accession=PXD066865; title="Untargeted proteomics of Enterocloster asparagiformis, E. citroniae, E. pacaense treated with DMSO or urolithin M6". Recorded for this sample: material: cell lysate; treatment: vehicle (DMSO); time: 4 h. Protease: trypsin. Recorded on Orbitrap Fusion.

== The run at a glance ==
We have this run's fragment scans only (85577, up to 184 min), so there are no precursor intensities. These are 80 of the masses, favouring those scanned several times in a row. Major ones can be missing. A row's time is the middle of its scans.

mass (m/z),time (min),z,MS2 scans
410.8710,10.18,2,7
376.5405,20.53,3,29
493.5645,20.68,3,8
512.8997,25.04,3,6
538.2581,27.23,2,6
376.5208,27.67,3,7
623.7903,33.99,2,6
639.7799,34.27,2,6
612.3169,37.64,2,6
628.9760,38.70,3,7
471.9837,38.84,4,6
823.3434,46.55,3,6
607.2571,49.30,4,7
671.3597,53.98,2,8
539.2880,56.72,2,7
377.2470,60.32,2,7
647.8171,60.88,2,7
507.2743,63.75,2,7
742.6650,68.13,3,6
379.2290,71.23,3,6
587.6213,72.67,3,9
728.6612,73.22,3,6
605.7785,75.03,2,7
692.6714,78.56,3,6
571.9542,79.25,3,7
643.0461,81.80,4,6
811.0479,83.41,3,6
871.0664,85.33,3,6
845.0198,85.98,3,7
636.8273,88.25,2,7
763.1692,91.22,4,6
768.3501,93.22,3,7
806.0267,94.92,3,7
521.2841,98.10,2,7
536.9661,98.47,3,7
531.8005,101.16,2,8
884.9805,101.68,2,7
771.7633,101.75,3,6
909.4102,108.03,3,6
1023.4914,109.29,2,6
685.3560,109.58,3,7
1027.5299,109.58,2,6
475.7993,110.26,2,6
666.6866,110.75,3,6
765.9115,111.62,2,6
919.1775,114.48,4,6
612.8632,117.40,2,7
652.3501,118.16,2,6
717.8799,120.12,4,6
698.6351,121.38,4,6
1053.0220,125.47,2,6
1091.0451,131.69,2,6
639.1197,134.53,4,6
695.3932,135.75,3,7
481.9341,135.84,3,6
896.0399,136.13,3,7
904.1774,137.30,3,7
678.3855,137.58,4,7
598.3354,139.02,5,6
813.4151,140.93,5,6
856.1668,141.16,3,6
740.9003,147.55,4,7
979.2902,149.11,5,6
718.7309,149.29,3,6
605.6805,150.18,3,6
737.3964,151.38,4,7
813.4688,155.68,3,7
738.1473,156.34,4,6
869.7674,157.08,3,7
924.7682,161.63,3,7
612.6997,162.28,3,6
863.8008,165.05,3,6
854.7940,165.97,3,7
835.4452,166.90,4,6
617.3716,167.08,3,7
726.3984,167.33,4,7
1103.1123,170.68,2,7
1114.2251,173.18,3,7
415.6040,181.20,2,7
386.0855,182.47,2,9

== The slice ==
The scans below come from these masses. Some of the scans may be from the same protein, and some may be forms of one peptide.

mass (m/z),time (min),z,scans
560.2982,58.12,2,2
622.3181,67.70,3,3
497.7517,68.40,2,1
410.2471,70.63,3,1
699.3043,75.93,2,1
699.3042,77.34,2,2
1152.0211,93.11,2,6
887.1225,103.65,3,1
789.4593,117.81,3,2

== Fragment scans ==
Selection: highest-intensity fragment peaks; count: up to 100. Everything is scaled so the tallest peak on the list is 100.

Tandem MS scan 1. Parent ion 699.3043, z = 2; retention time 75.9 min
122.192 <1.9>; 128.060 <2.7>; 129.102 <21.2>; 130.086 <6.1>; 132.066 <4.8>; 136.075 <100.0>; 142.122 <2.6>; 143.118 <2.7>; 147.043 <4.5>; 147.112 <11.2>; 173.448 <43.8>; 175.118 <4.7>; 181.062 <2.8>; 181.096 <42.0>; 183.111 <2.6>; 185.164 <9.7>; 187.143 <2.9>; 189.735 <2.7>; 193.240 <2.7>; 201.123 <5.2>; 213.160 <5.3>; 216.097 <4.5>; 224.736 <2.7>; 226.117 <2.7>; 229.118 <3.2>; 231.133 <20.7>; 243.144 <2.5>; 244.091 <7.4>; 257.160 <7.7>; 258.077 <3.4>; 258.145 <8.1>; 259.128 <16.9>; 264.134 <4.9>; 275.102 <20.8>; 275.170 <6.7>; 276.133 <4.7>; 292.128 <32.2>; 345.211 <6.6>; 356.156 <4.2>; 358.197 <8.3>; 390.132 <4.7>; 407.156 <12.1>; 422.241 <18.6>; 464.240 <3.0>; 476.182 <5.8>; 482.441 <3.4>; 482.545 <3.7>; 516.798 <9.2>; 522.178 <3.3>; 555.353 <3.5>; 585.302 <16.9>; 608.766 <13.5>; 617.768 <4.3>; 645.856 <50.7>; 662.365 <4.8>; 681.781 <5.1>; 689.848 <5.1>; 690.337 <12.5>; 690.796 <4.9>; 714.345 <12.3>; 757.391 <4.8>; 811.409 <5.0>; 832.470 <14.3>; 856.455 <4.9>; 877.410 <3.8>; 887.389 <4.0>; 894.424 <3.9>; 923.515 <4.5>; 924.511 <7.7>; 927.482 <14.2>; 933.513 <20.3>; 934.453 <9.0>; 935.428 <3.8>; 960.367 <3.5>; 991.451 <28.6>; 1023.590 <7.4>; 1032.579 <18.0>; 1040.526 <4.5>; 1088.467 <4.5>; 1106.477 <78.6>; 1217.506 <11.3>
Peak labels:
m/z 147.112: y1
m/z 275.170: y2
m/z 422.241: y3
m/z 585.302: y4
m/z 714.345: y5
m/z 877.410: y6
m/z 991.451: y8
m/z 1106.477: y9
m/z 617.768: y10^2
m/z 292.128: b2
m/z 407.156: b3
m/z 129.102: y1-H2O
m/z 130.086: y1-NH3
m/z 257.160: y2-H2O
m/z 258.145: y2-NH3
m/z 1088.467: y9-H2O
m/z 1217.506: y10-NH3
m/z 608.766: y10-H2O^2
m/z 275.102: b2-NH3
m/z 390.132: b3-NH3
m/z 264.134: a2
m/z 690.796: precursor-NH3^2
m/z 216.097: internal-QN[+0.9840]-CO
m/z 244.091: internal-QN[+0.9840]
m/z 276.133: internal-FQ
m/z 136.075: imm. Y
ID: YQN[+0.9840]GGYEYFQK, 99%
Protein: ribose-phosphate diphosphokinase (WMQ36_28245, A0ABV1DES3, Enterocloster hominis)

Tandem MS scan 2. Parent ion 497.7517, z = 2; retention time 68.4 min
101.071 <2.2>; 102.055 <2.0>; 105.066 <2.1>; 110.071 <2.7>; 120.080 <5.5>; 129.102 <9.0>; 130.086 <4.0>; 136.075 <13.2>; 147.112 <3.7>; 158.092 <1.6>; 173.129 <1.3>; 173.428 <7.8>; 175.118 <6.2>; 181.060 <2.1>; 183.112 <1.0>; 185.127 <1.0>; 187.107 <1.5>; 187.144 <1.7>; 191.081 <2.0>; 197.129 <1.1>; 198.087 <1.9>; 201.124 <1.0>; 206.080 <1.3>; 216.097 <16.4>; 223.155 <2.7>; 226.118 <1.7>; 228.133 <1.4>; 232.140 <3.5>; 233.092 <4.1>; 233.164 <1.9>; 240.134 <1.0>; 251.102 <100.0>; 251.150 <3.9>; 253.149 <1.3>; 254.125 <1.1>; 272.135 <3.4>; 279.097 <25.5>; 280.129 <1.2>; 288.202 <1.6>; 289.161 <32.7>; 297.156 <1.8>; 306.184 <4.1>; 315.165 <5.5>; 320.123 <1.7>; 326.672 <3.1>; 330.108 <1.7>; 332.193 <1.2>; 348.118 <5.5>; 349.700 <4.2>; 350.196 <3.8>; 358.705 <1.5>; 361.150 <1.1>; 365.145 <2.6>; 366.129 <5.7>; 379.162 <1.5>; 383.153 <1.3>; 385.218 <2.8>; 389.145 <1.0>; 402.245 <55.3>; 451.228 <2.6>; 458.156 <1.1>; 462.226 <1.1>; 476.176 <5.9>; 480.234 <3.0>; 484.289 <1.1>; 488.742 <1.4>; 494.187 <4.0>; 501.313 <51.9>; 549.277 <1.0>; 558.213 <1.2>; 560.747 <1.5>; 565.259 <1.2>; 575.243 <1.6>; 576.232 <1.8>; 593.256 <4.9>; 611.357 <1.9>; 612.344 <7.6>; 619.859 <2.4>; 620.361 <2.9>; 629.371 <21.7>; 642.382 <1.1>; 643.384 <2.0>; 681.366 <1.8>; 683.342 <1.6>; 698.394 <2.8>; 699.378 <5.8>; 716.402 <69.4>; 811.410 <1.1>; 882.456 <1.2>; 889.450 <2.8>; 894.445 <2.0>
Peak labels:
m/z 175.118: y1
m/z 232.140: y2
m/z 289.161: y3
m/z 402.245: y4
m/z 501.313: y5
m/z 629.371: y6
m/z 716.402: y7
m/z 358.705: y7^2
m/z 279.097: b2
m/z 366.129: b3
m/z 494.187: b4
m/z 593.256: b5
m/z 158.092: y1-NH3
m/z 272.135: y3-NH3
m/z 385.218: y4-NH3
m/z 484.289: y5-NH3
m/z 612.344: y6-NH3
m/z 698.394: y7-H2O
m/z 699.378: y7-NH3
m/z 349.700: y7-H2O^2
m/z 350.196: y7-NH3^2
m/z 348.118: b3-H2O
m/z 476.176: b4-H2O
m/z 575.243: b5-H2O
m/z 576.232: b5-NH3
m/z 251.102: a2
m/z 565.259: a5
m/z 488.742: precursor-H2O^2
m/z 198.087: internal-SQ-H2O
m/z 216.097: internal-SQ
m/z 228.133: internal-QV
m/z 297.156: internal-SQV-H2O
m/z 315.165: internal-SQV
m/z 361.150: internal-YSQ-H2O
m/z 379.162: internal-YSQ
m/z 101.071: imm. Q
m/z 136.075: imm. Y
ID: DYSQVIGGR, 99%
Protein: ribose-phosphate diphosphokinase (WMQ36_28245, A0ABV1DES3, Enterocloster hominis)

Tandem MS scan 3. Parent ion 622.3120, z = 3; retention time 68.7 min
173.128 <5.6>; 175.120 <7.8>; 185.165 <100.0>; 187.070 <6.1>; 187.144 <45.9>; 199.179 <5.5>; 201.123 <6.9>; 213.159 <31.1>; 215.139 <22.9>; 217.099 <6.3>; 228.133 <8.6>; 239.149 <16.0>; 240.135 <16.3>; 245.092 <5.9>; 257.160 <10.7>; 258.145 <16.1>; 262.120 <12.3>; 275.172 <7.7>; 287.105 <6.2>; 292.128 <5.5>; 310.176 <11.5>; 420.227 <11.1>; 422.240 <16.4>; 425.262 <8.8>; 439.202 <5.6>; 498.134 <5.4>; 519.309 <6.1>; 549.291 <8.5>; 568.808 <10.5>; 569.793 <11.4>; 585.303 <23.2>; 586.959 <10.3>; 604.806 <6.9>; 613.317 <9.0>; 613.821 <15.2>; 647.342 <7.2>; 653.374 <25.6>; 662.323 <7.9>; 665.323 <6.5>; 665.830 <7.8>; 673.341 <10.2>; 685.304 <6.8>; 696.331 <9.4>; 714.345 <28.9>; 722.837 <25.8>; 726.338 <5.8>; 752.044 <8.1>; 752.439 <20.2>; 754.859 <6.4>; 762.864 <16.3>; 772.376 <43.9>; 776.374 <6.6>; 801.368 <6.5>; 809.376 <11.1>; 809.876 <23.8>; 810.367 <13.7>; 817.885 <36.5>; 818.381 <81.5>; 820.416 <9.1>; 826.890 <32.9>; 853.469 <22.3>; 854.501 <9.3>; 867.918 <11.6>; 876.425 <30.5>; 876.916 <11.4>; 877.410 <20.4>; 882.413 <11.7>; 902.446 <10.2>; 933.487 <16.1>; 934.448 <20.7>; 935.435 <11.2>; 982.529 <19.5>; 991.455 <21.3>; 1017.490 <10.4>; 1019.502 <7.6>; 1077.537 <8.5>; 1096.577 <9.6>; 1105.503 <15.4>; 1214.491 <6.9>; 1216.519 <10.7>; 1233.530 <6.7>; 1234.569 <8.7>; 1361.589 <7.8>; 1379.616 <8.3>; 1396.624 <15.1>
Compared with scan 1, the neutral mass is about 467.32 Da heavier. Recurring here: scan 1's y2, y3, y4, y5, y6 and y8.
Peak labels:
m/z 275.172: y2
m/z 422.240: y3
m/z 585.303: y4
m/z 714.345: y5
m/z 877.410: y6
m/z 439.202: y6^2
m/z 934.448: y7
m/z 991.455: y8
m/z 1105.503: y9
m/z 1396.624: y11
m/z 762.864: y12^2
m/z 826.890: y13^2
m/z 876.425: y14^2
m/z 213.159: b2
m/z 257.160: y2-H2O
m/z 258.145: y2-NH3
m/z 696.331: y5-H2O
m/z 1216.519: y10-NH3
m/z 1379.616: y11-NH3
m/z 817.885: y13-H2O^2
m/z 818.381: y13-NH3^2
m/z 867.918: y14-NH3^2
m/z 185.165: a2
m/z 228.133: internal-VQ
m/z 292.128: internal-YQ
m/z 420.227: internal-QKY
ID: LVQKYQNGGYEYFQK, 99%
Protein: ribose-phosphate diphosphokinase (WMQ36_28245, A0ABV1DES3, Enterocloster hominis)

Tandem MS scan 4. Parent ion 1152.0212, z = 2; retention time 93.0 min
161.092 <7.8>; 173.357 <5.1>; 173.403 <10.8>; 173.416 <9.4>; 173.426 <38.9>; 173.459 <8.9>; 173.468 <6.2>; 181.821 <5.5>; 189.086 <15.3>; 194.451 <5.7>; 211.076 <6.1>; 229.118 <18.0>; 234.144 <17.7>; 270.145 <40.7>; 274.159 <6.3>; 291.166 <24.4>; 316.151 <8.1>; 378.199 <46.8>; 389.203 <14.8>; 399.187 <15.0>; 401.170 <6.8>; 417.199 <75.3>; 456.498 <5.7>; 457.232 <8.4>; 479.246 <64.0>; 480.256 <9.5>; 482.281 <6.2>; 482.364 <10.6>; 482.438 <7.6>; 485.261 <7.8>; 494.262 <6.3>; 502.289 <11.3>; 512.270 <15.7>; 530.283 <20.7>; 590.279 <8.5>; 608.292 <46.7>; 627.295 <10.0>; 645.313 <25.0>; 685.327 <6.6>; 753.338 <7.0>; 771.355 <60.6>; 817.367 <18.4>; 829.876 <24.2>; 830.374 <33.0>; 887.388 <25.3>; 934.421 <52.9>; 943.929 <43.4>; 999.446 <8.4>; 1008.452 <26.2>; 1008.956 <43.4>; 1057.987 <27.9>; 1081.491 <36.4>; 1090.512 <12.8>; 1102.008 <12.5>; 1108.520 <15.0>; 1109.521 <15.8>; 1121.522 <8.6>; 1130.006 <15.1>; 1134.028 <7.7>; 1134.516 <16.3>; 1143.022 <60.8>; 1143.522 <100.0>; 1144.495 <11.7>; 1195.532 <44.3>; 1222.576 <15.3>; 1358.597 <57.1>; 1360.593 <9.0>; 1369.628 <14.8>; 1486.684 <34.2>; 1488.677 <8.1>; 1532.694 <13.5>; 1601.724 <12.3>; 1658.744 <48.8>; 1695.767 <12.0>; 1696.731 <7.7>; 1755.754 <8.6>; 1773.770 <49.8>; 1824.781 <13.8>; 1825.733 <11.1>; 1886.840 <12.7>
Peak labels: nothing assigned
ID: no reliable match

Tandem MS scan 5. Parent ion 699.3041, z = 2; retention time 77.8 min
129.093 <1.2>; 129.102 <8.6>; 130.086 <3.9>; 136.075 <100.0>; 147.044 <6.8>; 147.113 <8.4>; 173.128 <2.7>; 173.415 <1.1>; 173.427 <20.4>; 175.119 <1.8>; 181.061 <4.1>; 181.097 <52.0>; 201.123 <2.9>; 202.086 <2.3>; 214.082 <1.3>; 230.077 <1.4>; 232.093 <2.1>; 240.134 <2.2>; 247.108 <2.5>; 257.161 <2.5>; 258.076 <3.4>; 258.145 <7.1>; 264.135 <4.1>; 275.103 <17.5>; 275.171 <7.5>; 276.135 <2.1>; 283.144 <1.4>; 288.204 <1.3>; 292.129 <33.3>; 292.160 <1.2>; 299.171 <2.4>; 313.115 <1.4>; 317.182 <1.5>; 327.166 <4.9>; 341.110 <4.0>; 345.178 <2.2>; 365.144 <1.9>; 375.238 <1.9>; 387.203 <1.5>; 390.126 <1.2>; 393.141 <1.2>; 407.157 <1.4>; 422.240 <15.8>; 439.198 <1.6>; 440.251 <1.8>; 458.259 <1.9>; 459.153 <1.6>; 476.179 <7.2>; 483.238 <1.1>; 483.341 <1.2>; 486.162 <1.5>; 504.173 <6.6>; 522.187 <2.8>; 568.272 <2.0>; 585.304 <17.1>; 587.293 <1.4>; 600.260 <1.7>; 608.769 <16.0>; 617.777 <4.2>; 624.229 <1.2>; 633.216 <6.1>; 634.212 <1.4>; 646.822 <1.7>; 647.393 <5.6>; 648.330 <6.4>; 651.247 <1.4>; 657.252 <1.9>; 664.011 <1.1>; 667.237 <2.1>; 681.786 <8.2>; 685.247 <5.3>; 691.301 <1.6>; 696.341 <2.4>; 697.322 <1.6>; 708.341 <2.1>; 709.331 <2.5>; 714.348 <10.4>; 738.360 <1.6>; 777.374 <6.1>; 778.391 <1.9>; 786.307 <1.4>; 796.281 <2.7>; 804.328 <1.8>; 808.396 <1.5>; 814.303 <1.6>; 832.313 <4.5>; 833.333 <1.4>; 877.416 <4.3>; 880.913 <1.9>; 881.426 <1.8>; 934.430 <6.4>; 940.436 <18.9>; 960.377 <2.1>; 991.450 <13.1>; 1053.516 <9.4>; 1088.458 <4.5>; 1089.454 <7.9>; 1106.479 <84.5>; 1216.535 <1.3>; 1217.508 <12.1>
The same precursor as scan 1, but 2 min later. The peaks in common include scan 1's y2, y3, y4, y5, y6, y8, y9 and y10^2.
Peak labels:
m/z 147.113: y1
m/z 275.171: y2
m/z 422.240: y3
m/z 585.304: y4
m/z 714.348: y5
m/z 877.416: y6
m/z 934.430: y7
m/z 991.450: y8
m/z 1106.479: y9
m/z 617.777: y10^2
m/z 292.129: b2
m/z 407.157: b3
m/z 129.102: y1-H2O
m/z 130.086: y1-NH3
m/z 257.161: y2-H2O
m/z 258.145: y2-NH3
m/z 568.272: y4-NH3
m/z 696.341: y5-H2O
m/z 697.322: y5-NH3
m/z 1089.454: y9-NH3
m/z 1216.535: y10-H2O
m/z 1217.508: y10-NH3
m/z 608.769: y10-H2O^2
m/z 275.103: b2-NH3
m/z 390.126: b3-NH3
m/z 504.173: b5-NH3
m/z 667.237: b6-NH3
m/z 796.281: b7-NH3
m/z 264.135: a2
m/z 230.077: internal-N[+0.9840]GG
m/z 276.135: internal-FQ
m/z 393.141: internal-N[+0.9840]GGY
m/z 439.198: internal-YFQ
m/z 136.075: imm. Y
ID: YQN[+0.9840]GGYEYFQK, 99%
Protein: ribose-phosphate diphosphokinase (WMQ36_28245, A0ABV1DES3, Enterocloster hominis)

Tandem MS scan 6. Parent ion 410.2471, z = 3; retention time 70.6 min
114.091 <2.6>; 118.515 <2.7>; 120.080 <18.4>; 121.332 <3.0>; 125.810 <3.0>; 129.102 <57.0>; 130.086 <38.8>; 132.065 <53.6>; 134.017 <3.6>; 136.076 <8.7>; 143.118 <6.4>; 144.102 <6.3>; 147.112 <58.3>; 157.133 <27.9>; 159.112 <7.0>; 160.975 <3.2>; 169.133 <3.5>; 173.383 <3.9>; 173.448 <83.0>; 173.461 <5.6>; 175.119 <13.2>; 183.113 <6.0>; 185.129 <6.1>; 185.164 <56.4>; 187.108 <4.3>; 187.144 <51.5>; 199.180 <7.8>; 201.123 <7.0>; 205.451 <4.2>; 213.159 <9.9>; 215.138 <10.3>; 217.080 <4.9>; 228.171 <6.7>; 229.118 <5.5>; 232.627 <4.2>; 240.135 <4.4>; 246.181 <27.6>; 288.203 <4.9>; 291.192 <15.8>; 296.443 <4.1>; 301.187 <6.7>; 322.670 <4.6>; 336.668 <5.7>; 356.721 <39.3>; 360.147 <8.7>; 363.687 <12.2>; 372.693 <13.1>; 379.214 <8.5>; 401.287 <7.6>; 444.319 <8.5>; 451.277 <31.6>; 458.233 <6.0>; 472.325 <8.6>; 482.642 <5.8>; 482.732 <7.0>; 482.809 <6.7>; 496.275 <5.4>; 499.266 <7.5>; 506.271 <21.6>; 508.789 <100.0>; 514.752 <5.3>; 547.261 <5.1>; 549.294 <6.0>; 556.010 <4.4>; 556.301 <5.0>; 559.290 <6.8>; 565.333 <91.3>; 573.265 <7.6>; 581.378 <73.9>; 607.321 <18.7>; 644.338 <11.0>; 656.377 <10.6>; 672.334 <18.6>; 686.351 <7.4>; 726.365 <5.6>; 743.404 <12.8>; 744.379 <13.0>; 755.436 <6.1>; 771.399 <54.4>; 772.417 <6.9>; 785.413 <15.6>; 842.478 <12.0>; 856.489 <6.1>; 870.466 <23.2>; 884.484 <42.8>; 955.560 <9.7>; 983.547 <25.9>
Peak labels:
m/z 147.112: y1
m/z 246.181: y2
m/z 444.319: y4
m/z 451.277: y8^2
m/z 301.187: y8^3
m/z 508.789: y9^2
m/z 565.333: y10^2
m/z 213.159: b2
m/z 785.413: b7
m/z 884.484: b8
m/z 983.547: b9
m/z 129.102: y1-H2O
m/z 130.086: y1-NH3
m/z 228.171: y2-H2O
m/z 496.275: b5-H2O
m/z 185.164: a2
m/z 856.489: a8
m/z 955.560: a9
m/z 458.233: internal-DSVR
ID: VLDSVRDVVVK, 95%
Protein: Cysteine desulfurase family protein (WMQ36_02660, A0ABV1D0F5, Enterocloster hominis)

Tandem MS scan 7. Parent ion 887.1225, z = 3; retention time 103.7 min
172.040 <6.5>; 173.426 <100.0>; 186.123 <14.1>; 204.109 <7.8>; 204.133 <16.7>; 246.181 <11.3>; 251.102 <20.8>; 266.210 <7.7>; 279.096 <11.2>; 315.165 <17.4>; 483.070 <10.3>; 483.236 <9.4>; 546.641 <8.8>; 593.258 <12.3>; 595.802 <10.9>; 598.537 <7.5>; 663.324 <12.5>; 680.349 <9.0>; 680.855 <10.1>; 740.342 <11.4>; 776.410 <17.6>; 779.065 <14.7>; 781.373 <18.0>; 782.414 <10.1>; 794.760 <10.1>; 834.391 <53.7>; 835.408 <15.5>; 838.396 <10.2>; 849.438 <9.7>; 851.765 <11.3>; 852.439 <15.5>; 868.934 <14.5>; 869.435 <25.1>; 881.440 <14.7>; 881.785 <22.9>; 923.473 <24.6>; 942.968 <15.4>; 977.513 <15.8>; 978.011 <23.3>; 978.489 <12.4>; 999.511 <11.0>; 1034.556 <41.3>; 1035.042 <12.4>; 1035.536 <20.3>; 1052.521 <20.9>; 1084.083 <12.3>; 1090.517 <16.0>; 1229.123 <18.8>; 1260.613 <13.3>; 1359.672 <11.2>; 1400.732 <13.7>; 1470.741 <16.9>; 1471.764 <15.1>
Peak labels:
m/z 204.133: y2
m/z 663.324: y7
m/z 776.410: y8
m/z 923.473: y9
m/z 1052.521: y10
m/z 1260.613: y12
m/z 1359.672: y13
m/z 680.349: y13^2
m/z 977.513: y19^2
m/z 279.096: b2
m/z 593.258: b5
m/z 1090.517: b10
m/z 1470.741: b14
m/z 868.934: b16^2
m/z 186.123: y2-H2O
m/z 315.165: y3-H2O
m/z 251.102: a2
m/z 881.440: precursor-NH3^3
m/z 680.855: y13^2 M+1
m/z 869.435: b16^2 M+1
m/z 978.011: y19^2 M+1
ID: DYSQVIGGRNPIVAHEFLGSSVEGK, 99%
Protein: ribose-phosphate diphosphokinase (WMQ36_28245, A0ABV1DES3, Enterocloster hominis)

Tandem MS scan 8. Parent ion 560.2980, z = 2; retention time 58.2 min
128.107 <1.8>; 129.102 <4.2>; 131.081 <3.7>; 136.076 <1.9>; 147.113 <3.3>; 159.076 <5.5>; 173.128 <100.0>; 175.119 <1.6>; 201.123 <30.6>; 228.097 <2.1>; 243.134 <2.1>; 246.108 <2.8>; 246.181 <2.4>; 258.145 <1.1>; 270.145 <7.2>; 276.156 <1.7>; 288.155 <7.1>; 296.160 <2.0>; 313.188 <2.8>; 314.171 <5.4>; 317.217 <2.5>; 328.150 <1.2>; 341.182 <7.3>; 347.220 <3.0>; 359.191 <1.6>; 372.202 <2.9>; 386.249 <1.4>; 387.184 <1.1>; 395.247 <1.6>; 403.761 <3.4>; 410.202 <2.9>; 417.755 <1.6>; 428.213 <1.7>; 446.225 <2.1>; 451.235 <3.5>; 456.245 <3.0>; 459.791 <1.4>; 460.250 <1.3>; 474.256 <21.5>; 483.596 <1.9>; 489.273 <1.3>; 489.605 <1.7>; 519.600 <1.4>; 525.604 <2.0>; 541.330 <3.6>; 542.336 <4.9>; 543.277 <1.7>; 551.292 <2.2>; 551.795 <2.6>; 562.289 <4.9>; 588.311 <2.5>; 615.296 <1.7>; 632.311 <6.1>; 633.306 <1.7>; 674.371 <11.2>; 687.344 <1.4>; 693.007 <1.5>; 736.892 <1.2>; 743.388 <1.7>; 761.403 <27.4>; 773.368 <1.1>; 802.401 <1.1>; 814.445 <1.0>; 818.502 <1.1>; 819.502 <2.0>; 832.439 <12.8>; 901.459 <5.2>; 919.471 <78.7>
Peak labels:
m/z 147.113: y1
m/z 276.156: y2
m/z 474.256: y4
m/z 674.371: y6
m/z 761.403: y7
m/z 832.439: y8
m/z 919.471: y9
m/z 201.123: b2
m/z 288.155: b3
m/z 359.191: b4
m/z 446.225: b5
m/z 743.388: b8
m/z 129.102: y1-H2O
m/z 258.145: y2-H2O
m/z 456.245: y4-H2O
m/z 543.277: y5-H2O
m/z 372.202: y7-H2O^2
m/z 901.459: y9-H2O
m/z 451.235: y9-H2O^2
m/z 270.145: b3-H2O
m/z 341.182: b4-H2O
m/z 428.213: b5-H2O
m/z 173.128: a2
m/z 551.292: precursor-H2O^2
m/z 131.081: internal-SA-CO
m/z 159.076: internal-SA
m/z 228.097: internal-SAS-H2O
m/z 246.108: internal-SAS
m/z 328.150: internal-PTE
m/z 551.795: precursor-H2O^2 M+1
ID: SISASLSPTEK, 99%
Protein: ribose-phosphate diphosphokinase (WMQ36_28245, A0ABV1DES3, Enterocloster hominis)

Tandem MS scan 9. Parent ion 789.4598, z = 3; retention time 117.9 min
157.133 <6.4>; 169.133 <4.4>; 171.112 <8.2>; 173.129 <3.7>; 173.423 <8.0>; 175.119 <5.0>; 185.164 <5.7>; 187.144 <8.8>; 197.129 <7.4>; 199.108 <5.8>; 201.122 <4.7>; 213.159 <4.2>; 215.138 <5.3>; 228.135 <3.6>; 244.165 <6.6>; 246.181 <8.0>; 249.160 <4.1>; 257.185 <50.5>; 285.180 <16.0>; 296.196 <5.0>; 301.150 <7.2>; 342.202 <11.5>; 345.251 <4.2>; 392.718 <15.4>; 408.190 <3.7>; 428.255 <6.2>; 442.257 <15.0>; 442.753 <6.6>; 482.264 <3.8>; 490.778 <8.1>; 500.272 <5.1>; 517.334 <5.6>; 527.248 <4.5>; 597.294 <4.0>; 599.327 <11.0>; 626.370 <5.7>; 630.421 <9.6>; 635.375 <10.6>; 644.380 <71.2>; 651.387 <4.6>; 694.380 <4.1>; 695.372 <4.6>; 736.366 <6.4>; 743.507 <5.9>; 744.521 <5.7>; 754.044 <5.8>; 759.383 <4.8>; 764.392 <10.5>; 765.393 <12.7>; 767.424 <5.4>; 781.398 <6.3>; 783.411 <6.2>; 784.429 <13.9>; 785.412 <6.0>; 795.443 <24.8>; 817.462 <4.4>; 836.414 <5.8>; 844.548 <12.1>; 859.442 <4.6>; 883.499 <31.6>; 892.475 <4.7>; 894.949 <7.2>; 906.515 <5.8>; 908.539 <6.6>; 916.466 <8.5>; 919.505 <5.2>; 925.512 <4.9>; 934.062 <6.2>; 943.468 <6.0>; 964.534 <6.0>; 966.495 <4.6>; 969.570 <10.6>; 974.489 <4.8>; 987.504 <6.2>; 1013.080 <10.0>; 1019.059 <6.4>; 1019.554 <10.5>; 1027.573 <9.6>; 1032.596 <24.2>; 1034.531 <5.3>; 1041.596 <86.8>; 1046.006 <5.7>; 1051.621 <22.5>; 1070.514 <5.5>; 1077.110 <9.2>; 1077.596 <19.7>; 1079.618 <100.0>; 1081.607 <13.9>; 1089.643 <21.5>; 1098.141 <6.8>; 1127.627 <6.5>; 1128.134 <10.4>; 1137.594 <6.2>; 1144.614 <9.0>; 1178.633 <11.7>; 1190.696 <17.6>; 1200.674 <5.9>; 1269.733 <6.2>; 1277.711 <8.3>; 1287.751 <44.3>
Peak labels: nothing assigned
ID: unassigned

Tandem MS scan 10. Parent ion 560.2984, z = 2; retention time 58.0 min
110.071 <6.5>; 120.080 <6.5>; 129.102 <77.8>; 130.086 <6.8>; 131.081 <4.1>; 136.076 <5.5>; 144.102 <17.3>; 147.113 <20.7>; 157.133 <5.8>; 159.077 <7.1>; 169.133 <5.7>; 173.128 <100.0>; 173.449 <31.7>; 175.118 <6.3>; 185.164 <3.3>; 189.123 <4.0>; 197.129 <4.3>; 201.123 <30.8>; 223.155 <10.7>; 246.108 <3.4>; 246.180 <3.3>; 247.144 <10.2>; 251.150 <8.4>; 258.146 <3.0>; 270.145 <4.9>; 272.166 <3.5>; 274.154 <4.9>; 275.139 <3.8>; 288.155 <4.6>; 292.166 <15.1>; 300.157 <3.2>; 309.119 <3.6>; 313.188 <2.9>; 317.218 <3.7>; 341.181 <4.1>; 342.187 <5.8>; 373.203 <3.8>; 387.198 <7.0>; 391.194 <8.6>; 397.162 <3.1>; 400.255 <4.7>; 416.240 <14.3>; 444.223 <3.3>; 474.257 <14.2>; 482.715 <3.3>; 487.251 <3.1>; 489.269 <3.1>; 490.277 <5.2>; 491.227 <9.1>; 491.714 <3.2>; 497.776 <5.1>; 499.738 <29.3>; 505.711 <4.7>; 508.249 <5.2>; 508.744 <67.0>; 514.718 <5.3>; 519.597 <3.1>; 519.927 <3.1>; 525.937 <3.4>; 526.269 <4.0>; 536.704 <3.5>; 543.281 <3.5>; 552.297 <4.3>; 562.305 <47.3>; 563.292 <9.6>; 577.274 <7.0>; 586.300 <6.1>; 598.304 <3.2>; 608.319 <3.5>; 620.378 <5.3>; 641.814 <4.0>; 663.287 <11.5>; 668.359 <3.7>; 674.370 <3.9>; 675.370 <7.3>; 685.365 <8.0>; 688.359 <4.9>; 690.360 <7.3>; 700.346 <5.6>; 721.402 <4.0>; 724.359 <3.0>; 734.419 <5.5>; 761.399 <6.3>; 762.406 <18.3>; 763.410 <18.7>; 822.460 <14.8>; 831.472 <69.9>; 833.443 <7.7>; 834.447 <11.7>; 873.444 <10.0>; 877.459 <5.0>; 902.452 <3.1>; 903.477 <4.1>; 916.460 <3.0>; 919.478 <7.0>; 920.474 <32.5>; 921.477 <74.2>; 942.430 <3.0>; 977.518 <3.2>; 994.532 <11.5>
Same precursor as scan 8 and at about the same time. The peaks in common include scan 8's b2, b3, y1, y4, y6, y7 and y9.
Peak labels:
m/z 147.113: y1
m/z 474.257: y4
m/z 674.370: y6
m/z 761.399: y7
m/z 919.478: y9
m/z 201.123: b2
m/z 288.155: b3
m/z 129.102: y1-H2O
m/z 130.086: y1-NH3
m/z 258.146: y2-H2O
m/z 543.281: y5-H2O
m/z 902.452: y9-NH3
m/z 270.145: b3-H2O
m/z 341.181: b4-H2O
m/z 173.128: a2
ID: SISASLSPTEK, 99%
Protein: ribose-phosphate diphosphokinase (WMQ36_28245, A0ABV1DES3, Enterocloster hominis)

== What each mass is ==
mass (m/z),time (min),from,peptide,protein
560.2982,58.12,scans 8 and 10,SISASLSPTEK,ribose-phosphate diphosphokinase (A0ABV1DES3)
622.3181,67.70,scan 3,LVQKYQNGGYEYFQK,ribose-phosphate diphosphokinase (A0ABV1DES3)
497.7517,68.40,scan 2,DYSQVIGGR,ribose-phosphate diphosphokinase (A0ABV1DES3)
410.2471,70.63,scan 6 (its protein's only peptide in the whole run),VLDSVRDVVVK,Cysteine desulfurase family protein (A0ABV1D0F5) (rests on one peptide)
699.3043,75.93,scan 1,YQN[+0.9840]GGYEYFQK,ribose-phosphate diphosphokinase (A0ABV1DES3)
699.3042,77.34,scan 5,YQN[+0.9840]GGYEYFQK,ribose-phosphate diphosphokinase (A0ABV1DES3)
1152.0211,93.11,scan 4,unlabelled,-
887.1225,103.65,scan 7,DYSQVIGGRNPIVAHEFLGSSVEGK,ribose-phosphate diphosphokinase (A0ABV1DES3)
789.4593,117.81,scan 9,unlabelled,-

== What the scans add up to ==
- Scans 1, 2, 3, 5, 7, 8 and 10: 5 peptides of ribose-phosphate diphosphokinase (WMQ36_28245, A0ABV1DES3, Enterocloster hominis). These scans cover residues 250-274, 371-381 and 385-399 of its 401 residues.